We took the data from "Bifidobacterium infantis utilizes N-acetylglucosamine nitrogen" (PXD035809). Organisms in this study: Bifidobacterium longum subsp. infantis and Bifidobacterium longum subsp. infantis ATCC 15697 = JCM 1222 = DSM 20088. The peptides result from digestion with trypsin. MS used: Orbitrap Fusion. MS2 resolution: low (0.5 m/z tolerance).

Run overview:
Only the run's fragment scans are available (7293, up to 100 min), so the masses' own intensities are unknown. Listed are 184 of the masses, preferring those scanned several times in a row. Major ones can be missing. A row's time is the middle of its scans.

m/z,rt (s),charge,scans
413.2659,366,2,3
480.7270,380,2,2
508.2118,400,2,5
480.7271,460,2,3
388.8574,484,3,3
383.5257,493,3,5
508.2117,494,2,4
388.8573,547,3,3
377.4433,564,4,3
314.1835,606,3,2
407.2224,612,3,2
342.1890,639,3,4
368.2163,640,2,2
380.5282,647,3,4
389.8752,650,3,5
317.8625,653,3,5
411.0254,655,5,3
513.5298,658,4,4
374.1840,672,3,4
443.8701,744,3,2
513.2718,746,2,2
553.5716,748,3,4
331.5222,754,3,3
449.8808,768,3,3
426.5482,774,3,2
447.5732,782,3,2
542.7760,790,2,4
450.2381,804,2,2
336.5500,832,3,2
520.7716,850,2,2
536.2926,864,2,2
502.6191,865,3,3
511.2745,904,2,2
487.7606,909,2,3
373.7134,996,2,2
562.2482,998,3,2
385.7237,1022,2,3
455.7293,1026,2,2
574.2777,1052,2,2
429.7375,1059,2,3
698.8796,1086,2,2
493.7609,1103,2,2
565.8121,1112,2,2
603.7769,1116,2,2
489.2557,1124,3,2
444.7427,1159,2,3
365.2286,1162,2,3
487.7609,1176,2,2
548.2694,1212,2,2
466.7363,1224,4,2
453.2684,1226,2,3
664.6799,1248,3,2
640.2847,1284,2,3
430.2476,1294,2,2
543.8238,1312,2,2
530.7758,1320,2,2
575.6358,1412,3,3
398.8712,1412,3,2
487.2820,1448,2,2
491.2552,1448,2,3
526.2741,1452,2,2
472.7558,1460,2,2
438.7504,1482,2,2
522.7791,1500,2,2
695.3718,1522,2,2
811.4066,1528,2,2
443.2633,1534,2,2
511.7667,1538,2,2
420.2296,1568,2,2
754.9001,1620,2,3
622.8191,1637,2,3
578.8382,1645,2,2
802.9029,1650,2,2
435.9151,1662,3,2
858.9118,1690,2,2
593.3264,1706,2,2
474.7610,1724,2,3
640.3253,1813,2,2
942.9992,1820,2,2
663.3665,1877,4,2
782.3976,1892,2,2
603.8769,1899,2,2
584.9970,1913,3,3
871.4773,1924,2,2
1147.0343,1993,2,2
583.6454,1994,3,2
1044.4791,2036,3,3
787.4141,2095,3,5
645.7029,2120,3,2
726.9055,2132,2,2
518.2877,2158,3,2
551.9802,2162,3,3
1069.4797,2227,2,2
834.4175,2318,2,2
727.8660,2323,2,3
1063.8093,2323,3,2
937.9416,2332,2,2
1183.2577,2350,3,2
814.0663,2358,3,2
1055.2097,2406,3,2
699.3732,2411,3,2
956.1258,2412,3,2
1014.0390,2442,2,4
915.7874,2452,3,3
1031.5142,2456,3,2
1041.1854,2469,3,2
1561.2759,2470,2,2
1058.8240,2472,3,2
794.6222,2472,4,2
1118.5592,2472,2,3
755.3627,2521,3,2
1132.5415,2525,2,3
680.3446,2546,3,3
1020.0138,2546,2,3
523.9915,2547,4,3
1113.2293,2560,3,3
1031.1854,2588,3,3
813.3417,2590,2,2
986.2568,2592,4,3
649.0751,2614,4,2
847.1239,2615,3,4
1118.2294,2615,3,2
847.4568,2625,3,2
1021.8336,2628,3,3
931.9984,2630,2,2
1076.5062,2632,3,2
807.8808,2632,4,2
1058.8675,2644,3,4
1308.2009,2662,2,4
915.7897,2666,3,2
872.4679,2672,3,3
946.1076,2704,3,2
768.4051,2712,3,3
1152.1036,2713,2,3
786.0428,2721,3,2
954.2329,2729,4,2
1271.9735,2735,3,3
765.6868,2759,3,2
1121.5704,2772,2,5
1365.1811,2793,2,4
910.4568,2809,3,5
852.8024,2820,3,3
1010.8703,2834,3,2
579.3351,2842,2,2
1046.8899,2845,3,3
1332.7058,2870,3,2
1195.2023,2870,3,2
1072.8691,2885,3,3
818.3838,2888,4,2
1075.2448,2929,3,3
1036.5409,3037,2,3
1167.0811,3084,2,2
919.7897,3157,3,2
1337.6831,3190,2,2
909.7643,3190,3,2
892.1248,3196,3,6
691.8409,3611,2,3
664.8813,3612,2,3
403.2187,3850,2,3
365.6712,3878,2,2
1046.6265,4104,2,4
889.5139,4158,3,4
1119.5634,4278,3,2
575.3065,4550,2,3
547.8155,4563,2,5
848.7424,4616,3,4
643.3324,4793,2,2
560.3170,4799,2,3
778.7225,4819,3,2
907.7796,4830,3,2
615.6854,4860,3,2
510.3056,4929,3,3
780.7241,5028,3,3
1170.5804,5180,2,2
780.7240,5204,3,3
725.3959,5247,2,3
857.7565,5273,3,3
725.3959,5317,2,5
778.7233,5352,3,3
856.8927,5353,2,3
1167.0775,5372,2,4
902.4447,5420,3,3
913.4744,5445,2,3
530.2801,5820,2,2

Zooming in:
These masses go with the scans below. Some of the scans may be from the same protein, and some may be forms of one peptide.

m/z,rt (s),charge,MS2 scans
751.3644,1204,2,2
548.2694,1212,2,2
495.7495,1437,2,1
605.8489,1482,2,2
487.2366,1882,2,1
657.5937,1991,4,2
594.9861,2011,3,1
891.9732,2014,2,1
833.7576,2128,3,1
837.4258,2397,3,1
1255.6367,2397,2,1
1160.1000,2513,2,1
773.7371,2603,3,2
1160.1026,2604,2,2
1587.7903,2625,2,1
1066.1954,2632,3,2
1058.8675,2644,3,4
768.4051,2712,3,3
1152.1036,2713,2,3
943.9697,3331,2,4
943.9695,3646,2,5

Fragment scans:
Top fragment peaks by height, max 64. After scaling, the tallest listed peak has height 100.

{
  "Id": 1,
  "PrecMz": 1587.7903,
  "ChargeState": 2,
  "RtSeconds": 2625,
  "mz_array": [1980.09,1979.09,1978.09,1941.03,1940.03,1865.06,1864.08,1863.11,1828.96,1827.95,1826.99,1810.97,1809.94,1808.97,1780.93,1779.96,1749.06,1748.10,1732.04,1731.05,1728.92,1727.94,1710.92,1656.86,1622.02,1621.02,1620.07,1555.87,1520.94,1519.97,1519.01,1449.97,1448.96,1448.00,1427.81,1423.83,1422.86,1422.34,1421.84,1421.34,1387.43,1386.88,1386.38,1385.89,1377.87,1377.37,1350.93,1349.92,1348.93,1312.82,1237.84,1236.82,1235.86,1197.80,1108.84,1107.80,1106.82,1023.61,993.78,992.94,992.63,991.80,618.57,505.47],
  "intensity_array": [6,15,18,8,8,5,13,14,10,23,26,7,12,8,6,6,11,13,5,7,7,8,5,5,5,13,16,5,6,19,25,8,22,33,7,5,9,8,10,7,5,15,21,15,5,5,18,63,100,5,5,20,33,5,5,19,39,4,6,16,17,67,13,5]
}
Candidates, best first:
* GYIAPYFVTNADDQTAVLEDPYILLTSGK, 99%
From: Chaperonin GroEL (groEL, B7GPR8)
Peaks accounted for:
  505.47 y5
  618.57 y6
  991.80 y9
  992.63 y9 isotope
  1106.82 y10
  1107.80 y10 isotope
  1197.80 b11
  1235.86 y11
  1236.82 y11 isotope
  1312.82 b12
  1348.93 y12
  1349.92 y12 isotope
  1385.89 y25²⁺
  1421.34 y26²⁺
  1427.81 b13
  1448.00 y13
  1448.96 y13 isotope
  1519.01 y14
  1519.97 y14 isotope
  1555.87 b14
  1620.07 y15
  1621.02 y15 isotope
  1656.86 b15
  1710.92 b16-NH3
  1727.94 b16
  1728.92 b16 isotope
  1731.05 y16-NH3
  1732.04 y16-NH3 isotope
  1748.10 y16
  1749.06 y16 isotope
  1808.97 b17-H2O
  1809.94 b17-NH3
  1810.97 b17-NH3 isotope
  1826.99 b17
  1827.95 b17 isotope
  1863.11 y17
  1864.08 y17 isotope
  1940.03 b18
  1941.03 b18 isotope
  1978.09 y18
  1979.09 y18 isotope

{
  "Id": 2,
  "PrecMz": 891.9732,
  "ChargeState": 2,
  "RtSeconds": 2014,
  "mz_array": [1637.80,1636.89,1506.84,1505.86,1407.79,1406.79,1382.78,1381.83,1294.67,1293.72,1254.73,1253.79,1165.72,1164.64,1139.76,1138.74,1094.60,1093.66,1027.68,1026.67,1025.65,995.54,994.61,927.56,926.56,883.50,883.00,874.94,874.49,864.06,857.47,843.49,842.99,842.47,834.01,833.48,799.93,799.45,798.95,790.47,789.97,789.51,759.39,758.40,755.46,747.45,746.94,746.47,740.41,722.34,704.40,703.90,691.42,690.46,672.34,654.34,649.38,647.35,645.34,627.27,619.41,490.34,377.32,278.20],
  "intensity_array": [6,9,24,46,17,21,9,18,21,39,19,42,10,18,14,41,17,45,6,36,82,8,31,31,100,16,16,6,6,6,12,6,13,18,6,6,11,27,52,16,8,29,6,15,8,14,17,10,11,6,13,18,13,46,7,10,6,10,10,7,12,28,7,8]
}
Candidates, best first:
* VSSQQDIVHVAELVMK, 99%
From: Chaperonin GroEL (groEL, B7GPR8)
Peaks accounted for:
  278.20 y2
  377.32 y3
  490.34 y4
  619.41 y5
  627.27 b6-H2O
  645.34 b6
  647.35 b12²⁺
  672.34 y6-H2O
  690.46 y6
  691.42 y6 isotope
  703.90 b13²⁺
  740.41 b7-H2O
  746.47 y13-H2O²⁺
  755.46 y13²⁺
  758.40 b7
  759.39 b7 isotope
  789.51 y7
  789.97 y14-H2O²⁺
  798.95 y14²⁺
  833.48 y15-H2O²⁺
  842.47 y15²⁺
  857.47 b8
  883.00 p-H2O²⁺
  926.56 y8
  927.56 y8 isotope
  994.61 b9
  995.54 b9 isotope
  1025.65 y9
  1026.67 y9 isotope
  1093.66 b10
  1094.60 b10 isotope
  1138.74 y10
  1139.76 y10 isotope
  1164.64 b11
  1165.72 b11 isotope
  1253.79 y11
  1254.73 y11 isotope
  1293.72 b12
  1294.67 b12 isotope
  1381.83 y12
  1382.78 y12 isotope
  1406.79 b13
  1407.79 b13 isotope
  1505.86 b14
  1506.84 b14 isotope
  1636.89 b15
  1637.80 b15 isotope

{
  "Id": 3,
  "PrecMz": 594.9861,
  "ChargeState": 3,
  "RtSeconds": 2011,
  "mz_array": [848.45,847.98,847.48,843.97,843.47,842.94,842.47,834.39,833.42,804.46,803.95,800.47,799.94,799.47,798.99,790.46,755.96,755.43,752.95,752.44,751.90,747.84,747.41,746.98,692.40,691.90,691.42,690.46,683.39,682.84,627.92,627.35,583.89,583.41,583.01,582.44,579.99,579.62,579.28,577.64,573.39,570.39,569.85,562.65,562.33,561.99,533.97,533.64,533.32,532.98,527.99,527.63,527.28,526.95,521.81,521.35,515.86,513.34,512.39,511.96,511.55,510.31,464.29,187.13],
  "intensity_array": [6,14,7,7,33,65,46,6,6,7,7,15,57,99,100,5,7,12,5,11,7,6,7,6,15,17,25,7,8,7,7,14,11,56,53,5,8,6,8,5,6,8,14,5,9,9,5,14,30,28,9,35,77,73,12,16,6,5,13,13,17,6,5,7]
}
Same neutral mass as scan 2, at another charge and at about the same time. Shared peaks include scan 2's y6, y13²⁺, y14²⁺ and y15²⁺.
Candidates, best first:
* VSSQQDIVHVAELVMK, 99%
From: Chaperonin GroEL (groEL, B7GPR8)
Peaks accounted for:
  187.13 b2
  533.32 y14³⁺
  562.33 y15³⁺
  569.85 y10²⁺
  583.01 b11²⁺
  627.35 y11²⁺ or b6-H2O
  690.46 y6
  691.42 y12²⁺
  755.43 y13²⁺
  798.99 y14²⁺
  842.94 y15²⁺

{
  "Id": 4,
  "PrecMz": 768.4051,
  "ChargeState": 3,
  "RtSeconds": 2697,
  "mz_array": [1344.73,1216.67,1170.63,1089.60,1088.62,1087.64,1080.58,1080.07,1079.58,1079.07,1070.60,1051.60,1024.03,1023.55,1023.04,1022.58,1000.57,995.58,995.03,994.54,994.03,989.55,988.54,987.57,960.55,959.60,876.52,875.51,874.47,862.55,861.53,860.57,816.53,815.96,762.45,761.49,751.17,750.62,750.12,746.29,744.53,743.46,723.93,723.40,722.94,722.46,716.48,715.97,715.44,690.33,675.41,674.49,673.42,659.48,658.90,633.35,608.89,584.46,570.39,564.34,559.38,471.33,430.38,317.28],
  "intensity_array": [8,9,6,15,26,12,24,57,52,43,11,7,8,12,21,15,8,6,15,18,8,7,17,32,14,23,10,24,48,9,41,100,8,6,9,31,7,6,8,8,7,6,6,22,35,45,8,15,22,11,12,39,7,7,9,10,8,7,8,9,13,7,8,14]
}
Candidates, best first:
* AMLQDMAILTGAQVVSDELGLK, 99%
From: Chaperonin GroEL (groEL, B7GPR8)
Peaks accounted for:
  317.28 y3
  430.38 y4
  559.38 y5
  564.34 b11-H2O²⁺
  658.90 y13²⁺
  674.49 y6
  675.41 y6 isotope
  690.33 b6
  715.44 y14²⁺
  722.46 b14²⁺
  761.49 y7
  762.45 y7 isotope
  860.57 y8
  861.53 y8 isotope
  874.47 b8
  875.51 b8 isotope
  959.60 y9
  960.55 y9 isotope
  987.57 b9
  988.54 b9 isotope
  994.03 b19²⁺
  1022.58 b20²⁺
  1070.60 b10-H2O or y10-NH3
  1079.07 b21²⁺
  1087.64 y10
  1088.62 b10
  1089.60 b10 isotope
  1216.67 b12
  1344.73 b13

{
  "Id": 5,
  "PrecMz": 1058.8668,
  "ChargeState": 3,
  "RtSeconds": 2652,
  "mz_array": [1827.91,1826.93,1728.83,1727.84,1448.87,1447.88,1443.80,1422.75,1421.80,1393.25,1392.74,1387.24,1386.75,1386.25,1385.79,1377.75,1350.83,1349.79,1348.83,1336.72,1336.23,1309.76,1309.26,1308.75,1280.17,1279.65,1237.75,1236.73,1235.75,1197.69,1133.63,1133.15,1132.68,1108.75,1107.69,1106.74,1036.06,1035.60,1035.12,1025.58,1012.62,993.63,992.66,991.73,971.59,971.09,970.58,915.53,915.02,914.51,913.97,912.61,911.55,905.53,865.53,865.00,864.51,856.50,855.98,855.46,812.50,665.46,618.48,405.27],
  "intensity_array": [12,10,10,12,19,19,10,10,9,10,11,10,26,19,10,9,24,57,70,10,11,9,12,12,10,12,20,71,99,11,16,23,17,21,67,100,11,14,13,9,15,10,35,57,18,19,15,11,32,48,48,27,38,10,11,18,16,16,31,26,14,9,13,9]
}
The same neutral mass as scan 1, at another charge and at about the same time. Shared peaks include scan 1's b17, y6, y9, y10, y11, y12, y13 and y25²⁺.
Candidates, best first:
* GYIAPYFVTNADDQTAVLEDPYILLTSGK, 90%
From: Chaperonin GroEL (groEL, B7GPR8)
Peaks accounted for:
  405.27 b4
  618.48 y6
  665.46 b6
  812.50 b7
  855.46 b16-H2O²⁺
  864.51 b16²⁺
  911.55 b8
  912.61 b8 isotope
  913.97 b17²⁺
  970.58 b18²⁺
  991.73 y9
  992.66 y9 isotope
  1012.62 b9
  1035.12 b19²⁺
  1106.74 y10
  1107.69 y10 isotope
  1132.68 y21²⁺
  1197.69 b11
  1235.75 y11
  1236.73 y11 isotope
  1348.83 y12
  1349.79 y12 isotope
  1385.79 y25²⁺
  1447.88 y13
  1448.87 y13 isotope
  1727.84 b16
  1728.83 b16 isotope
  1826.93 b17
  1827.91 b17 isotope

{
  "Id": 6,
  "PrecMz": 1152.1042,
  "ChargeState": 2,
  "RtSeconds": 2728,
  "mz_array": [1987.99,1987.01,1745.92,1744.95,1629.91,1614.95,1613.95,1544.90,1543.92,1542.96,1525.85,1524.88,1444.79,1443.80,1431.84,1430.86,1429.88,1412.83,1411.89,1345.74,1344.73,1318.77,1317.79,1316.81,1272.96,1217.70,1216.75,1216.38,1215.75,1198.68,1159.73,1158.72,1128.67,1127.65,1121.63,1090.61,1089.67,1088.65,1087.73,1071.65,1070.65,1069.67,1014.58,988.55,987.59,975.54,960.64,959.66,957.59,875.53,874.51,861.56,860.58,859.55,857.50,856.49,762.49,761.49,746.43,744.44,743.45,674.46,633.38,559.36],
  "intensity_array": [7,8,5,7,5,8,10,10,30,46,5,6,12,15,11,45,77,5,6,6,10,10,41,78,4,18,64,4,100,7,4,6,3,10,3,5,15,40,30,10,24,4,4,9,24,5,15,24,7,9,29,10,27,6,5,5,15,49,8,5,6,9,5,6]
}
The same neutral mass as scan 4, in a different charge state. Shared peaks include that scan's b9, b10, b13, y6, y7, y8, y9 and y10.
Candidates, best first:
* AMLQDMAILTGAQVVSDELGLK, 99%
From: Chaperonin GroEL (groEL, B7GPR8)
Peaks accounted for:
  674.46 y6
  761.49 y7
  762.49 y7 isotope
  856.49 b8-H2O
  860.58 y8
  861.56 y8 isotope
  874.51 b8
  875.53 b8 isotope
  959.66 y9
  960.64 y9 isotope
  987.59 b9
  988.55 b9 isotope
  1069.67 y10-H2O
  1070.65 b10-H2O or y10-NH3
  1087.73 y10
  1088.65 b10
  1089.67 b10 isotope
  1127.65 b11-H2O
  1158.72 y11
  1159.73 y11 isotope
  1215.75 y12
  1316.81 y13
  1317.79 y13 isotope
  1344.73 b13
  1345.74 b13 isotope
  1411.89 y14-H2O
  1429.88 y14
  1430.86 y14 isotope
  1443.80 b14
  1444.79 b14 isotope
  1542.96 y15
  1543.92 y15 isotope
  1613.95 y16
  1614.95 y16 isotope
  1629.91 b16
  1987.01 b19
  1987.99 b19 isotope

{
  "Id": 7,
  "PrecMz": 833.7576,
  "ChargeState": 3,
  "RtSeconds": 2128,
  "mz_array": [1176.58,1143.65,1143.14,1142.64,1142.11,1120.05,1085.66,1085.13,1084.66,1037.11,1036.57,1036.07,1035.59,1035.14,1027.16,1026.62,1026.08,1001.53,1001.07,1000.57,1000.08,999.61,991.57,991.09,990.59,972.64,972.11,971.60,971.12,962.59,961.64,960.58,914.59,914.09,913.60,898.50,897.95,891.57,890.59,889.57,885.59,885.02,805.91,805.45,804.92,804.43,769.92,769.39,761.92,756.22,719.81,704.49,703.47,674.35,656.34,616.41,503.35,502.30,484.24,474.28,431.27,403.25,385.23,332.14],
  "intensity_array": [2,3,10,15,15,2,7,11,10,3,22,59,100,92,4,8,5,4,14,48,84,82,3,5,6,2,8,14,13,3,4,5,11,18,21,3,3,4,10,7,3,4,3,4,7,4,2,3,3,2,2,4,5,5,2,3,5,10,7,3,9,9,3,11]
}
Candidates, best first:
* TDDVAGDGTTTATVLAQSLVHEGLK, 90%
From: Chaperonin GroEL (groEL, B7GPR8)
Peaks accounted for:
  332.14 b3
  403.25 a4
  431.27 b4
  484.24 b5-H2O
  502.30 b5
  656.34 b7-H2O
  674.35 b7
  885.02 y17²⁺
  913.60 y18²⁺
  971.12 y19²⁺
  999.61 y20²⁺
  1035.14 y21²⁺
  1084.66 y22²⁺
  1142.11 y23²⁺

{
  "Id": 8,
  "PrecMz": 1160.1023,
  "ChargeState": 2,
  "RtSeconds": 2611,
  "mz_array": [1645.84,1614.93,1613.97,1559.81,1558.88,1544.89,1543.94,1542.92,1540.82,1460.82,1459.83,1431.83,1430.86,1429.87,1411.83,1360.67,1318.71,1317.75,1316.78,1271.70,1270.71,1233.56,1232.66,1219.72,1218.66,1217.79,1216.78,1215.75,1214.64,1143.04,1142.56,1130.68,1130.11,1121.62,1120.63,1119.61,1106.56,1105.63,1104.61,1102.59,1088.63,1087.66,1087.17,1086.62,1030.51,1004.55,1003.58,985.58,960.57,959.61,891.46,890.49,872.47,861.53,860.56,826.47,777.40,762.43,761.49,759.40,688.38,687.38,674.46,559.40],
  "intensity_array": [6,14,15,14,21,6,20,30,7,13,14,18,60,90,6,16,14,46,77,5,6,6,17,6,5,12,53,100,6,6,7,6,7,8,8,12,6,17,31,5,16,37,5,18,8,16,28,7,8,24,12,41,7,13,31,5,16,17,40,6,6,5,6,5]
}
Relative to scan 6, the neutral mass is about 16.00 Da heavier. Shared peaks include that scan's y8, y9, y10, y12, y13, y14, y15 and y16. Moved by the same mass: that scan's b8 to 890.49, b9 to 1003.58, b10 to 1104.61, b13 to 1360.67, b14 to 1459.83.
Candidates, best first:
* AM[Oxidation]LQDMAILTGAQVVSDELGLK, 60%
* AMLQDM[Oxidation]AILTGAQVVSDELGLK, 35%
The doubt is over which residue is modified.
From: Chaperonin GroEL (groEL, B7GPR8)
Fragments explained for the leading candidate:
  559.40 y5
  674.46 y6
  688.38 b6-H2O
  759.40 b7-H2O
  761.49 y7
  762.43 y7 isotope
  777.40 b7
  860.56 y8
  861.53 y8 isotope
  872.47 b8-H2O
  890.49 b8
  891.46 b8 isotope
  959.61 y9
  960.57 y9 isotope
  985.58 b9-H2O
  1003.58 b9
  1004.55 b9 isotope
  1086.62 b10-H2O
  1087.66 y10
  1088.63 y10 isotope
  1104.61 b10
  1105.63 b10 isotope
  1214.64 b12-H2O
  1215.75 y12
  1216.78 y12 isotope
  1232.66 b12
  1233.56 b12 isotope
  1316.78 y13
  1317.75 y13 isotope
  1360.67 b13
  1411.83 y14-H2O
  1429.87 y14
  1430.86 y14 isotope
  1459.83 b14
  1460.82 b14 isotope
  1540.82 b15-H2O
  1542.92 y15
  1543.94 y15 isotope
  1558.88 b15
  1559.81 b15 isotope
  1613.97 y16
  1614.93 y16 isotope
  1645.84 b16

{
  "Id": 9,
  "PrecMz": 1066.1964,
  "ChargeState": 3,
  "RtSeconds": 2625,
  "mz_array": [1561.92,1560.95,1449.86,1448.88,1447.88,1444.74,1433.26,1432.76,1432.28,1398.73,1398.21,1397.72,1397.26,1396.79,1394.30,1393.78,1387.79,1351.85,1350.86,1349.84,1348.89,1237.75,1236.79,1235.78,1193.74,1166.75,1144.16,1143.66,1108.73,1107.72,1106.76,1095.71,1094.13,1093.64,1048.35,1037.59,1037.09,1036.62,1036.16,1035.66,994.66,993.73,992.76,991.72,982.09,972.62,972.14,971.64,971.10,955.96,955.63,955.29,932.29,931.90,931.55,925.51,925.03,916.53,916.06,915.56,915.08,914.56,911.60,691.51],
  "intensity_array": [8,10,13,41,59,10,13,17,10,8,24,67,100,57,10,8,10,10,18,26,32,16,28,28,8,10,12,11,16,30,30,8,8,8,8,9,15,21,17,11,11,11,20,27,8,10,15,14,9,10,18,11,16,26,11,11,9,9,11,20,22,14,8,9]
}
Candidates, best first:
* GYIAPYFVTNADDQTAVLEDPYILLTSGK, carrying a sodium ion in place of a proton (+21.982 Da) at an undetermined site, 40%
From: Chaperonin GroEL (groEL, B7GPR8), if the peptide is right
Peaks accounted for:
  911.60 b8
  925.03 b17²⁺
  932.29 y17²⁺
  991.72 y9
  992.76 y9 isotope
  994.66 b9-H2O
  1036.16 y19²⁺
  1106.76 y10
  1235.78 y11
  1348.89 y12
  1349.84 y12 isotope
  1394.30 b25-H2O²⁺
  1396.79 y25²⁺
  1432.28 y26²⁺
  1447.88 y13
  1448.88 y13 isotope

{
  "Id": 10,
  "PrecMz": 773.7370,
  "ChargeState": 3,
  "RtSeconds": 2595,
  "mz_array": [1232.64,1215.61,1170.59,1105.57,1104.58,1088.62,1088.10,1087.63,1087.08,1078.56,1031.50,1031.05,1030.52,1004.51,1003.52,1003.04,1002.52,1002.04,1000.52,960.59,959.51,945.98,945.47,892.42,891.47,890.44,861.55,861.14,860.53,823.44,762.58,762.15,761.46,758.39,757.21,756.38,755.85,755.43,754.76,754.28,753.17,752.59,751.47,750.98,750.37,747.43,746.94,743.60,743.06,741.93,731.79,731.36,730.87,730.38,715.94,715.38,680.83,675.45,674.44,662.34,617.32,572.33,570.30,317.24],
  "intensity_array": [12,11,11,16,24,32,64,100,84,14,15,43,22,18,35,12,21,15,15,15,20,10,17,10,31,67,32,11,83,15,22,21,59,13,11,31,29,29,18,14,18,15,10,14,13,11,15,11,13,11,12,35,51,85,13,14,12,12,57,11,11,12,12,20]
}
Against scan 6, the neutral mass is about 16.00 Da heavier. Recurring here: scan 6's y6, y7, y8, y9 and y10. Shifted by that mass: that scan's b8 to 890.44, b9 to 1003.52, b10 to 1104.58.
Candidates, best first:
* AMLQDM[Oxidation]AILTGAQVVSDELGLK, 75%
* AM[Oxidation]LQDMAILTGAQVVSDELGLK, 10%
The doubt is over which residue is modified.
From: Chaperonin GroEL (groEL, B7GPR8)
Fragments explained for the leading candidate:
  317.24 y3
  572.33 b11-H2O²⁺
  674.44 y6
  675.45 y6 isotope
  680.83 b13²⁺
  715.38 y14²⁺
  730.38 b14²⁺
  761.46 y7
  823.44 b16²⁺
  860.53 y8
  890.44 b8
  891.47 b8 isotope
  945.47 b18²⁺
  959.51 y9
  960.59 y9 isotope
  1002.04 b19²⁺
  1003.52 b9
  1004.51 b9 isotope
  1030.52 b20²⁺
  1087.08 b21²⁺
  1087.63 y10
  1104.58 b10
  1105.57 b10 isotope
  1215.61 y12 or b12-NH3
  1232.64 b12

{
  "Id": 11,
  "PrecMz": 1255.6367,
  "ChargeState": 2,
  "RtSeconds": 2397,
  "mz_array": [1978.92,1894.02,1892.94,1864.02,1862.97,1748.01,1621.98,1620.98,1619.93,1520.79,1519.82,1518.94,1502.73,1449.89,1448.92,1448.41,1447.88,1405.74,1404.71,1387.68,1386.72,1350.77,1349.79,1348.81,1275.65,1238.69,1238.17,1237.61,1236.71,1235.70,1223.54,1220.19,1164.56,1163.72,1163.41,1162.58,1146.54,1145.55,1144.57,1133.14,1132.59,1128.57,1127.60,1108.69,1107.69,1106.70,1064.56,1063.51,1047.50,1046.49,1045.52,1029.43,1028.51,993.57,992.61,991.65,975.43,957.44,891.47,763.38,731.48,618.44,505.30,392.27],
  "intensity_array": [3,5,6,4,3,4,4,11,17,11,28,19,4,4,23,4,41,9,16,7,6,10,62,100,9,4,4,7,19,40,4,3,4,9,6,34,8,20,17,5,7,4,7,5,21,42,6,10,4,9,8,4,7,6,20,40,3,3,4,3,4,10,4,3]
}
Compared with scan 1, this peptide measures about 664.31 Da lighter. The peaks in common include that scan's y10, y11, y12, y13, y14, y15, y16 and y17. Moved by the same mass: scan 1's b13 to 763.38 (b7 here), b14 to 891.47 (b8 here), b16 to 1063.51 (b10 here), b17 to 1162.58 (b11 here), b18 to 1275.65 (b12 here).
Candidates, best first:
* FVTNADDQTAVLEDPYILLTSGK, 99%
From: Chaperonin GroEL (groEL, B7GPR8)
Peaks accounted for:
  392.27 y4
  618.44 y6
  731.48 y7
  763.38 b7
  891.47 b8
  975.43 b9-NH3
  991.65 y9
  1045.52 b10-H2O
  1046.49 b10-NH3
  1047.50 b10-NH3 isotope
  1063.51 b10
  1064.56 b10 isotope
  1106.70 y10
  1107.69 y10 isotope
  1132.59 y21²⁺
  1144.57 b11-H2O
  1145.55 b11-NH3
  1146.54 b11-NH3 isotope
  1162.58 b11
  1163.41 b11 isotope
  1235.70 y11
  1236.71 y11 isotope
  1275.65 b12
  1348.81 y12
  1349.79 y12 isotope
  1386.72 b13-H2O
  1387.68 b13-NH3
  1404.71 b13
  1405.74 b13 isotope
  1447.88 y13
  1502.73 b14-NH3
  1518.94 y14
  1519.82 b14
  1520.79 b14 isotope
  1619.93 y15
  1620.98 y15 isotope
  1748.01 y16
  1862.97 y17
  1864.02 y17 isotope
  1892.94 b17
  1894.02 b17 isotope

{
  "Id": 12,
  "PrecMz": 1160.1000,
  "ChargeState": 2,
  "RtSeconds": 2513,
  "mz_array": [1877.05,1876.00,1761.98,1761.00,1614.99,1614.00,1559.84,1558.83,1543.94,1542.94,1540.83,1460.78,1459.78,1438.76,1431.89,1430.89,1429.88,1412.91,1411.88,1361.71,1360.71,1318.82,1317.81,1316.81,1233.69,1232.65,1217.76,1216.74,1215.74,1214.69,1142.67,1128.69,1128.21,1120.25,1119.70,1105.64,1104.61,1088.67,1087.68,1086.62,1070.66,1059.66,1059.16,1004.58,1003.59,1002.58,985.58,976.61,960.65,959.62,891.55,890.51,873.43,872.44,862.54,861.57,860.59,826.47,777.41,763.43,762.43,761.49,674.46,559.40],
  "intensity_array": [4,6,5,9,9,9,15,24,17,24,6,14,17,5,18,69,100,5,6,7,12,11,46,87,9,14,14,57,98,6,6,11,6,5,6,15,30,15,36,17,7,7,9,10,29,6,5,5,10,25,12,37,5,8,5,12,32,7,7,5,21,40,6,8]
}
Compared with scan 6, this peptide measures about 15.99 Da heavier. Shared peaks include that scan's y8, y9, y10, y12, y13, y14, y15 and y16. Moved by the same mass: scan 6's b8 to 890.51, b9 to 1003.59, b10 to 1104.61, b13 to 1360.71, b14 to 1459.78.
Candidates, best first:
* AMLQDM[Oxidation]AILTGAQVVSDELGLK, 98%
From: Chaperonin GroEL (groEL, B7GPR8)
Peaks accounted for:
  559.40 y5 or b5
  674.46 y6
  761.49 y7
  762.43 y7 isotope
  777.41 b7
  860.59 y8
  861.57 y8 isotope
  872.44 b8-H2O
  890.51 b8
  891.55 b8 isotope
  959.62 y9
  960.65 y9 isotope
  985.58 b9-H2O
  1002.58 y19²⁺
  1003.59 b9
  1004.58 b9 isotope
  1059.16 y20²⁺
  1070.66 y10-NH3
  1086.62 b10-H2O
  1087.68 y10
  1088.67 y10 isotope
  1104.61 b10
  1105.64 b10 isotope
  1214.69 b12-H2O
  1215.74 y12
  1216.74 y12 isotope
  1232.65 b12
  1233.69 b12 isotope
  1316.81 y13
  1317.81 y13 isotope
  1360.71 b13
  1361.71 b13 isotope
  1411.88 y14-H2O
  1429.88 y14
  1430.89 y14 isotope
  1459.78 b14
  1460.78 b14 isotope
  1540.83 b15-H2O
  1542.94 y15
  1543.94 y15 isotope
  1558.83 b15
  1559.84 b15 isotope
  1614.00 y16
  1614.99 y16 isotope
  1761.00 y17
  1761.98 y17 isotope
  1876.00 y18
  1877.05 y18 isotope

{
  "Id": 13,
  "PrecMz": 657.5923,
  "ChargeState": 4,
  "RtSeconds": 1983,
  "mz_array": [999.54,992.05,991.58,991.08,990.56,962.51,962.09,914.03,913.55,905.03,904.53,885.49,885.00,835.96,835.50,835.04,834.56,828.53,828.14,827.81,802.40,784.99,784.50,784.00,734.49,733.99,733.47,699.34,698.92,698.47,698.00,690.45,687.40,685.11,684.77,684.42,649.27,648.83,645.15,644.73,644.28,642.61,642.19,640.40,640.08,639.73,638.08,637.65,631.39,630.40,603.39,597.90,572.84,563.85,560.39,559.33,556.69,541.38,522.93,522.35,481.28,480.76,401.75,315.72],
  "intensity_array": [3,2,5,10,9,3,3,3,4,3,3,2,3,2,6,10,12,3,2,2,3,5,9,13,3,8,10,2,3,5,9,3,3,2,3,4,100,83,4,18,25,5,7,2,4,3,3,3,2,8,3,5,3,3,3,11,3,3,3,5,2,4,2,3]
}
Against scan 7, this peptide measures about 128.09 Da heavier. Moved by the same mass: that scan's b4 to 559.33 (b5 here), b5 to 630.40 (b6 here), b7 to 802.40 (b8 here).
Candidates, best first:
* KTDDVAGDGTTTATVLAQSLVHEGLK, 90%
From: Chaperonin GroEL (groEL, B7GPR8)
Peaks accounted for:
  559.33 b5
  560.39 b5 isotope
  630.40 b6
  631.39 b6 isotope
  687.40 b7
  698.00 y13²⁺
  733.47 y14²⁺
  784.00 y15²⁺
  802.40 b8
  834.56 y16²⁺
  990.56 y20-H2O²⁺

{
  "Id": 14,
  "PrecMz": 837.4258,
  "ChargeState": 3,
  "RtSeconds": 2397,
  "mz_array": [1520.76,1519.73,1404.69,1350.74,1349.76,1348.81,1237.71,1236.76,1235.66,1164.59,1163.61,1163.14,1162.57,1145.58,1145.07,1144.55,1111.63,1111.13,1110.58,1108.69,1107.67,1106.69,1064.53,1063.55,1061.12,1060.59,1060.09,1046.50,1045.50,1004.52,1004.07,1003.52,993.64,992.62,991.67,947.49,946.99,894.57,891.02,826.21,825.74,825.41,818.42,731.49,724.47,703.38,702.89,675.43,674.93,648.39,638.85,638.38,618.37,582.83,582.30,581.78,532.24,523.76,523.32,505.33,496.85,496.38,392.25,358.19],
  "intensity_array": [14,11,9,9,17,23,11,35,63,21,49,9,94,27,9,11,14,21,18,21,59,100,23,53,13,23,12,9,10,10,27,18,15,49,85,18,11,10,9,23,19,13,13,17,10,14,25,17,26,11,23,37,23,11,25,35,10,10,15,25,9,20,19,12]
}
The same neutral mass as scan 11, in a different charge state and at about the same time. Recurring here: scan 11's b13, b14, y4, y7, y9, y10, y11 and y12.
Candidates, best first:
* FVTNADDQTAVLEDPYILLTSGK, 99%
From: Chaperonin GroEL (groEL, B7GPR8)
Peaks accounted for:
  392.25 y4
  496.38 y9²⁺
  505.33 y5
  581.78 b11²⁺
  618.37 y6 or y11²⁺
  638.38 b12²⁺
  648.39 b6
  674.93 y12²⁺
  702.89 b13²⁺
  724.47 y13²⁺
  731.49 y7
  894.57 y8
  946.99 b17²⁺
  991.67 y9
  992.62 y9 isotope
  1003.52 b18²⁺
  1045.50 b10-H2O
  1060.09 b19²⁺
  1063.55 b10
  1064.53 b10 isotope
  1106.69 y10
  1107.67 y10 isotope
  1110.58 b20²⁺
  1144.55 b11-H2O
  1162.57 b11
  1235.66 y11
  1236.76 y11 isotope
  1348.81 y12
  1349.76 y12 isotope
  1404.69 b13
  1519.73 b14

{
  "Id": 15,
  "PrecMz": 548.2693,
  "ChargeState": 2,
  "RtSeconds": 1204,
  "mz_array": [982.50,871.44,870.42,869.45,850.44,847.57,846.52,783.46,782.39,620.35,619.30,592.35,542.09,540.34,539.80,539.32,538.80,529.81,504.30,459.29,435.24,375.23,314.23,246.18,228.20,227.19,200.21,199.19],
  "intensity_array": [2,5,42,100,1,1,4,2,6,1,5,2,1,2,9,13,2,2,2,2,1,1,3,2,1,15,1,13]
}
Candidates, best first:
* IISYDEEAR, 99%
From: Chaperonin GroEL (groEL, B7GPR8)
Peaks accounted for:
  199.19 a2
  227.19 b2
  246.18 y2
  314.23 b3
  375.23 y3
  459.29 b4-H2O
  504.30 y4
  539.32 p-H2O²⁺
  592.35 b5
  619.30 y5
  620.35 y5 isotope
  782.39 y6
  783.46 y6 isotope
  850.44 b7
  869.45 y7
  870.42 y7 isotope

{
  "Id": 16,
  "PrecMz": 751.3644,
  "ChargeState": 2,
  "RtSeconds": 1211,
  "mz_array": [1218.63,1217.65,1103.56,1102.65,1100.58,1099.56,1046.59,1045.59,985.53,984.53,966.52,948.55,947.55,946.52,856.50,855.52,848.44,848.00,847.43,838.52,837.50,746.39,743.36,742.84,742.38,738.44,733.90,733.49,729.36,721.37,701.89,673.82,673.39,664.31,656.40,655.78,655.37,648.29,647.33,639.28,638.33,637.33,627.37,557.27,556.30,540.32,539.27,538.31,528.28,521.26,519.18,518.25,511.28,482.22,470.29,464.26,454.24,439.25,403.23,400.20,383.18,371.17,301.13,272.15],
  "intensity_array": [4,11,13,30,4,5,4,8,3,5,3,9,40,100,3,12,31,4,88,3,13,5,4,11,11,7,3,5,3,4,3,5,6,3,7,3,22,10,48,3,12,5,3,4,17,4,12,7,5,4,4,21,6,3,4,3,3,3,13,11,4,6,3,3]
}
Candidates, best first:
* VGQDGVVTVEDNNR, 99%
From: Chaperonin GroEL (groEL, B7GPR8)
Peaks accounted for:
  272.15 y2-NH3
  383.18 b4-NH3
  400.20 b4
  403.23 y3
  439.25 b5-H2O
  518.25 y4
  519.18 y4 isotope
  528.28 a6
  538.31 b6-H2O
  539.27 b6-NH3
  540.32 b6-NH3 isotope
  556.30 b6
  557.27 b6 isotope
  627.37 a7
  637.33 b7-H2O
  638.33 b7-NH3
  639.28 b7-NH3 isotope
  647.33 y5
  648.29 y5 isotope
  655.37 b7
  673.39 y12²⁺
  701.89 y13²⁺
  729.36 y6-NH3
  738.44 b8-H2O
  742.38 p-H2O²⁺
  746.39 y6
  837.50 b9-H2O
  847.43 y7
  855.52 b9
  856.50 b9 isotope
  946.52 y8
  947.55 y8 isotope
  966.52 b10-H2O
  984.53 b10
  985.53 b10 isotope
  1045.59 y9
  1046.59 y9 isotope
  1099.56 b11
  1100.58 b11 isotope
  1102.65 y10
  1103.56 y10 isotope
  1217.65 y11
  1218.63 y11 isotope

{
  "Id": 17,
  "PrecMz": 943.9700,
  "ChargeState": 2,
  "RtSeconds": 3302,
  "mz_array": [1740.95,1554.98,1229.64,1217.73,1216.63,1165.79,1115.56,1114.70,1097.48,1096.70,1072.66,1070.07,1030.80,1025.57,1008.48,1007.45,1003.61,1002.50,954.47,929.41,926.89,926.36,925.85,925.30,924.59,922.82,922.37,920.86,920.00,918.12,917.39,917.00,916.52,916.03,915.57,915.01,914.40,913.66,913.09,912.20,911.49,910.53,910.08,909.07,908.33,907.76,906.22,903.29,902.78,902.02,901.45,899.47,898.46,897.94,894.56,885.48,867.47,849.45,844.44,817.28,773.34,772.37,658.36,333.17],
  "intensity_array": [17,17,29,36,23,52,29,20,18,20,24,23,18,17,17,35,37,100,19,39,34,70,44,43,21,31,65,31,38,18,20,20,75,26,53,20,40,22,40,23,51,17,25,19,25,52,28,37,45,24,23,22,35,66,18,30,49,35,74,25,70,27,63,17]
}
Candidates, best first:
* DQIAATATISAADPEVGEK, 99%
From: Chaperonin GroEL (groEL, B7GPR8)
Peaks accounted for:
  333.17 y3
  658.36 y6
  772.37 b8
  773.34 y7
  844.44 y8
  867.47 b9-H2O
  885.48 b9
  915.57 y9
  954.47 b10-H2O
  1002.50 y10
  1003.61 y10 isotope
  1025.57 b11-H2O
  1114.70 b12
  1115.56 y11
  1216.63 y12
  1229.64 b13
  1740.95 b18

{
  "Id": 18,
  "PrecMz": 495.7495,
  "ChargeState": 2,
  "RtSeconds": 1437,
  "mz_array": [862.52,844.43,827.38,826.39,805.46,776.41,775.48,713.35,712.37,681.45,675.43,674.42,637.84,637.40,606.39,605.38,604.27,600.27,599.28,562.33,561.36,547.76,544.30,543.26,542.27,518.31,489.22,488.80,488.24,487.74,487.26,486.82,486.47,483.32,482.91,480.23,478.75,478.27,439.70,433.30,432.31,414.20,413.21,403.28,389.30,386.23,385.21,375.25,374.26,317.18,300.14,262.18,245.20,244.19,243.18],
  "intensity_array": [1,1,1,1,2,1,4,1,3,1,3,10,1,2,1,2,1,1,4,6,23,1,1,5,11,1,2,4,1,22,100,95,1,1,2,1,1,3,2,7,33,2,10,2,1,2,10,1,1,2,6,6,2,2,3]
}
Candidates, best first:
* QGMLEGLDK, 99%
From: Chaperonin GroEL (groEL, B7GPR8)
Peaks accounted for:
  262.18 y2
  300.14 b3-NH3
  317.18 b3
  403.28 y7²⁺
  413.21 b4-NH3
  432.31 y4
  433.30 y4 isotope
  486.82 p-H2O²⁺
  542.27 b5-NH3
  561.36 y5
  562.33 y5 isotope
  599.28 b6-NH3
  600.27 b6-NH3 isotope
  674.42 y6
  675.43 y6 isotope
  712.37 b7-NH3
  713.35 b7-NH3 isotope

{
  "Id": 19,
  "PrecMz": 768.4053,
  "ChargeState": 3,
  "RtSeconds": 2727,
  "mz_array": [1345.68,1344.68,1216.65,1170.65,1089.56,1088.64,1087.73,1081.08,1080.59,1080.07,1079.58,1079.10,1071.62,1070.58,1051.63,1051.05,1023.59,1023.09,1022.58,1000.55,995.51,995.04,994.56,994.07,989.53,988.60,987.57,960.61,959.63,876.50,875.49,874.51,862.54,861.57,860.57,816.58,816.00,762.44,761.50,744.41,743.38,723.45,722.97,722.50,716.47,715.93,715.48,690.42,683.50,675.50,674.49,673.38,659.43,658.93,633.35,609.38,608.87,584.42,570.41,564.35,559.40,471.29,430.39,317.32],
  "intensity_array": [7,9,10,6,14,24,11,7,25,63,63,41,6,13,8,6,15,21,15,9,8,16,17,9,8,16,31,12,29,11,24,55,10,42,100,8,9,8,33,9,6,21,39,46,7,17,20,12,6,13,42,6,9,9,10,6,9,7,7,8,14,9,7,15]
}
The same neutral mass as scan 6, at another charge and at about the same time. Recurring here: scan 6's b9, b10, b13, y6, y7, y8, y9 and y10.
Candidates, best first:
* AMLQDMAILTGAQVVSDELGLK, 99%
From: Chaperonin GroEL (groEL, B7GPR8)
Peaks accounted for:
  317.32 y3
  430.39 y4
  559.40 y5
  564.35 b11-H2O²⁺
  658.93 y13²⁺
  674.49 y6
  675.50 y6 isotope
  690.42 b6
  715.48 y14²⁺
  722.50 b14²⁺
  744.41 b7-NH3 or y7-NH3
  761.50 y7
  762.44 y7 isotope
  860.57 y8
  861.57 y8 isotope
  874.51 b8
  875.49 b8 isotope
  959.63 y9
  960.61 y9 isotope
  987.57 b9
  988.60 b9 isotope
  994.07 b19²⁺
  1022.58 b20²⁺
  1051.05 y20²⁺
  1079.10 b21²⁺
  1087.73 y10
  1088.64 b10
  1089.56 b10 isotope
  1216.65 b12
  1344.68 b13
  1345.68 b13 isotope

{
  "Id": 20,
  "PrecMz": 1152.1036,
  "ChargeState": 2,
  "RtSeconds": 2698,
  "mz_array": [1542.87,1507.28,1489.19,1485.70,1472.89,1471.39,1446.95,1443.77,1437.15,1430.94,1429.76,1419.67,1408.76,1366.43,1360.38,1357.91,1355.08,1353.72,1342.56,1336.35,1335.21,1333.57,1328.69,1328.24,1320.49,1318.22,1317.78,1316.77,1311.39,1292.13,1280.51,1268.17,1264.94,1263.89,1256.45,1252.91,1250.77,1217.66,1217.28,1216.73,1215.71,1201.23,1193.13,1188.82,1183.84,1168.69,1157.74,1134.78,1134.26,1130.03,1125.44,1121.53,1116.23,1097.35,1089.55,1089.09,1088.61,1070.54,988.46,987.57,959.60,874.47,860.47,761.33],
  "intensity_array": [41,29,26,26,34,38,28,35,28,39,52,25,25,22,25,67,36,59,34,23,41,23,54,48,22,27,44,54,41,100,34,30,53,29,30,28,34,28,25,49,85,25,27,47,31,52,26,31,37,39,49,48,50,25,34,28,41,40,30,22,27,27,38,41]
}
The same neutral mass as scan 4, at another charge and at about the same time. Recurring here: that scan's b8, b9, b10, y8 and y9.
Candidates, best first:
* AMLQDMAILTGAQVVSDELGLK, 90%
From: Chaperonin GroEL (groEL, B7GPR8)
Peaks accounted for:
  761.33 b7
  860.47 y8
  874.47 b8
  959.60 y9
  987.57 b9
  1088.61 b10
  1215.71 y12
  1316.77 y13
  1317.78 y13 isotope
  1429.76 y14
  1430.94 y14 isotope
  1443.77 b14
  1542.87 y15 or b15

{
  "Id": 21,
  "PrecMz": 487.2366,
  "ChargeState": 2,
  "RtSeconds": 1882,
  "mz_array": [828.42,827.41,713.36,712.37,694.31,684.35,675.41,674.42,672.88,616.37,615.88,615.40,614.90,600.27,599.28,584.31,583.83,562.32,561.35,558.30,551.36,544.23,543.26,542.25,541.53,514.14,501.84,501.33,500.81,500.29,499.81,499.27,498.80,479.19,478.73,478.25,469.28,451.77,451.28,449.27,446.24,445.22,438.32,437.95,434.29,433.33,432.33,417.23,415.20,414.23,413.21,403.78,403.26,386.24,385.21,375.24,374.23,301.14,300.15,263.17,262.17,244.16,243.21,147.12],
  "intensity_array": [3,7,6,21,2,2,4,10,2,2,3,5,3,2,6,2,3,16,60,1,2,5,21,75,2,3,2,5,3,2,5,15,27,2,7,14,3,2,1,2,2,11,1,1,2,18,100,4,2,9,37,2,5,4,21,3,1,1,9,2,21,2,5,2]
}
Against scan 18, this peptide measures about 17.03 Da lighter. Shared peaks include scan 18's y2, y4, y5, y6 and y7²⁺. Shifted by that mass: that scan's b3 to 300.15.
Candidates, best first:
* [Gln->pyro-Glu]-QGMLEGLDK, 99%
From: Chaperonin GroEL (groEL, B7GPR8)
Peaks accounted for:
  147.12 y1
  262.17 y2
  300.15 b3
  375.24 y3
  385.21 a4
  403.26 y7²⁺
  413.21 b4
  432.33 y4
  433.33 y4 isotope
  478.25 p-H2O²⁺
  542.25 b5
  543.26 b5 isotope
  561.35 y5
  562.32 y5 isotope
  599.28 b6
  600.27 b6 isotope
  674.42 y6
  675.41 y6 isotope
  712.37 b7
  713.36 b7 isotope
  827.41 b8
  828.42 b8 isotope

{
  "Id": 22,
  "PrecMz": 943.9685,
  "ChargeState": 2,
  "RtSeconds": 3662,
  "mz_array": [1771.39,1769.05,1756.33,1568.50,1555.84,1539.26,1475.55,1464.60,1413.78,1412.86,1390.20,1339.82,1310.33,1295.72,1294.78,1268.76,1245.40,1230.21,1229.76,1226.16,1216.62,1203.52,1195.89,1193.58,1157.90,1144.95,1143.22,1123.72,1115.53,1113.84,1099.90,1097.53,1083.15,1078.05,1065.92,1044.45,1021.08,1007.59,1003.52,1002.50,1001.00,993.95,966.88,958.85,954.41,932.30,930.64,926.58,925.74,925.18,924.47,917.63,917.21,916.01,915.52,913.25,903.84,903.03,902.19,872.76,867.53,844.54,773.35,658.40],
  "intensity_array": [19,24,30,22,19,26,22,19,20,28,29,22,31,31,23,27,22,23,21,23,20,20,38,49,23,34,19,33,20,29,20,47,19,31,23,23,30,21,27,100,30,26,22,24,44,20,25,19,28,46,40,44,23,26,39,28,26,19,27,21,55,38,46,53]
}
The same precursor as scan 17, but 6 min later. Recurring here: scan 17's b13, y6, y7, y8, y9, y10, y11 and y12.
Candidates, best first:
* DQIAATATISAADPEVGEK, 90%
From: Chaperonin GroEL (groEL, B7GPR8)
Peaks accounted for:
  658.40 y6
  773.35 y7
  844.54 y8
  867.53 b9-H2O
  915.52 y9
  1002.50 y10
  1003.52 y10 isotope
  1115.53 y11
  1216.62 y12
  1229.76 b13

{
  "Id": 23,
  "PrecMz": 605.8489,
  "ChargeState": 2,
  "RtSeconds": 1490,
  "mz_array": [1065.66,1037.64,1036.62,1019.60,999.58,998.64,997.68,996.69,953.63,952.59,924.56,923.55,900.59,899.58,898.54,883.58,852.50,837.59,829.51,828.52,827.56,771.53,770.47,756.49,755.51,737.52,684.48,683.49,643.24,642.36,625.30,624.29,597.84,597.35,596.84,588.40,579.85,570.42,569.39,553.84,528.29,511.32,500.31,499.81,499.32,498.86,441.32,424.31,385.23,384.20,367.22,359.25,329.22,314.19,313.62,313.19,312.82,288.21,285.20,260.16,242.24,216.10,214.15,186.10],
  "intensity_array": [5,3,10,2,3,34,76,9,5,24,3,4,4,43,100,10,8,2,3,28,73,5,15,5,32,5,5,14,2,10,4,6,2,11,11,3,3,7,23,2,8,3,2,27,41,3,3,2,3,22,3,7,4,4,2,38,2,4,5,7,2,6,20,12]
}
Candidates, best first:
* NVVAGSNPIALR, 99%
From: Chaperonin GroEL (groEL, B7GPR8)
Peaks accounted for:
  186.10 a2
  214.15 b2
  285.20 a3
  288.21 y2
  313.19 b3
  359.25 y3
  367.22 b4-NH3
  384.20 b4
  385.23 b4 isotope
  424.31 b5-NH3
  441.32 b5
  499.32 y10²⁺
  511.32 b6-NH3
  528.29 b6
  569.39 y5
  570.42 y5 isotope
  596.84 p-H2O²⁺
  624.29 b7-H2O
  642.36 b7
  643.24 b7 isotope
  683.49 y6
  684.48 y6 isotope
  770.47 y7
  771.53 y7 isotope
  827.56 y8
  828.52 y8 isotope
  852.50 b9
  898.54 y9
  899.58 y9 isotope
  923.55 b10
  997.68 y10
  998.64 y10 isotope
  1019.60 b11-NH3
  1036.62 b11
  1037.64 b11 isotope

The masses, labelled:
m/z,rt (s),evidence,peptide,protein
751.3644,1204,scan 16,VGQDGVVTVEDNNR,groEL
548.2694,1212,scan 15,IISYDEEAR,groEL
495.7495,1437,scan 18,QGMLEGLDK,groEL
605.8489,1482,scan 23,NVVAGSNPIALR,groEL
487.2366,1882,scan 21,[Gln->pyro-Glu]-QGMLEGLDK,groEL
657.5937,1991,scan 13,KTDDVAGDGTTTATVLAQSLVHEGLK,groEL
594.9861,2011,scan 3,VSSQQDIVHVAELVMK,groEL
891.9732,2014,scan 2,VSSQQDIVHVAELVMK,groEL
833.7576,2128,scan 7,TDDVAGDGTTTATVLAQSLVHEGLK,groEL
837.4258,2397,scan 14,FVTNADDQTAVLEDPYILLTSGK,groEL
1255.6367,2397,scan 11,FVTNADDQTAVLEDPYILLTSGK,groEL
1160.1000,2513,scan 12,AMLQDM[Oxidation]AILTGAQVVSDELGLK,groEL
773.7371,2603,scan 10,AMLQDM[Oxidation]AILTGAQVVSDELGLK (site uncertain),groEL
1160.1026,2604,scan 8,AM[Oxidation]LQDMAILTGAQVVSDELGLK (site uncertain),groEL
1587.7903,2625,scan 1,GYIAPYFVTNADDQTAVLEDPYILLTSGK,groEL
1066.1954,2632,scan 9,GYIAPYFVTNADDQTAVLEDPYILLTSGK with a sodium ion in place of a proton (+21.982 Da); the site is not settled (only a guess),"groEL, if the peptide is right"
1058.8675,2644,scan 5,GYIAPYFVTNADDQTAVLEDPYILLTSGK,groEL
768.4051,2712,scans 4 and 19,AMLQDMAILTGAQVVSDELGLK,groEL
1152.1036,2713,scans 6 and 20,AMLQDMAILTGAQVVSDELGLK,groEL
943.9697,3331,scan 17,DQIAATATISAADPEVGEK,groEL
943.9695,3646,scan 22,DQIAATATISAADPEVGEK,groEL

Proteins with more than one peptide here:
- Scans 1, 2, 3, 4, 5, 6, 7, 8, 10, 11, 12, 13, 14, 15, 16, 17, 18, 19, 20, 21, 22 and 23: 11 peptides of Chaperonin GroEL (groEL, B7GPR8). These scans cover residues 4-21, 79-116, 141-159, 167-180, 196-240 and 285-306 of its 541 residues. Scan 9 may belong here too.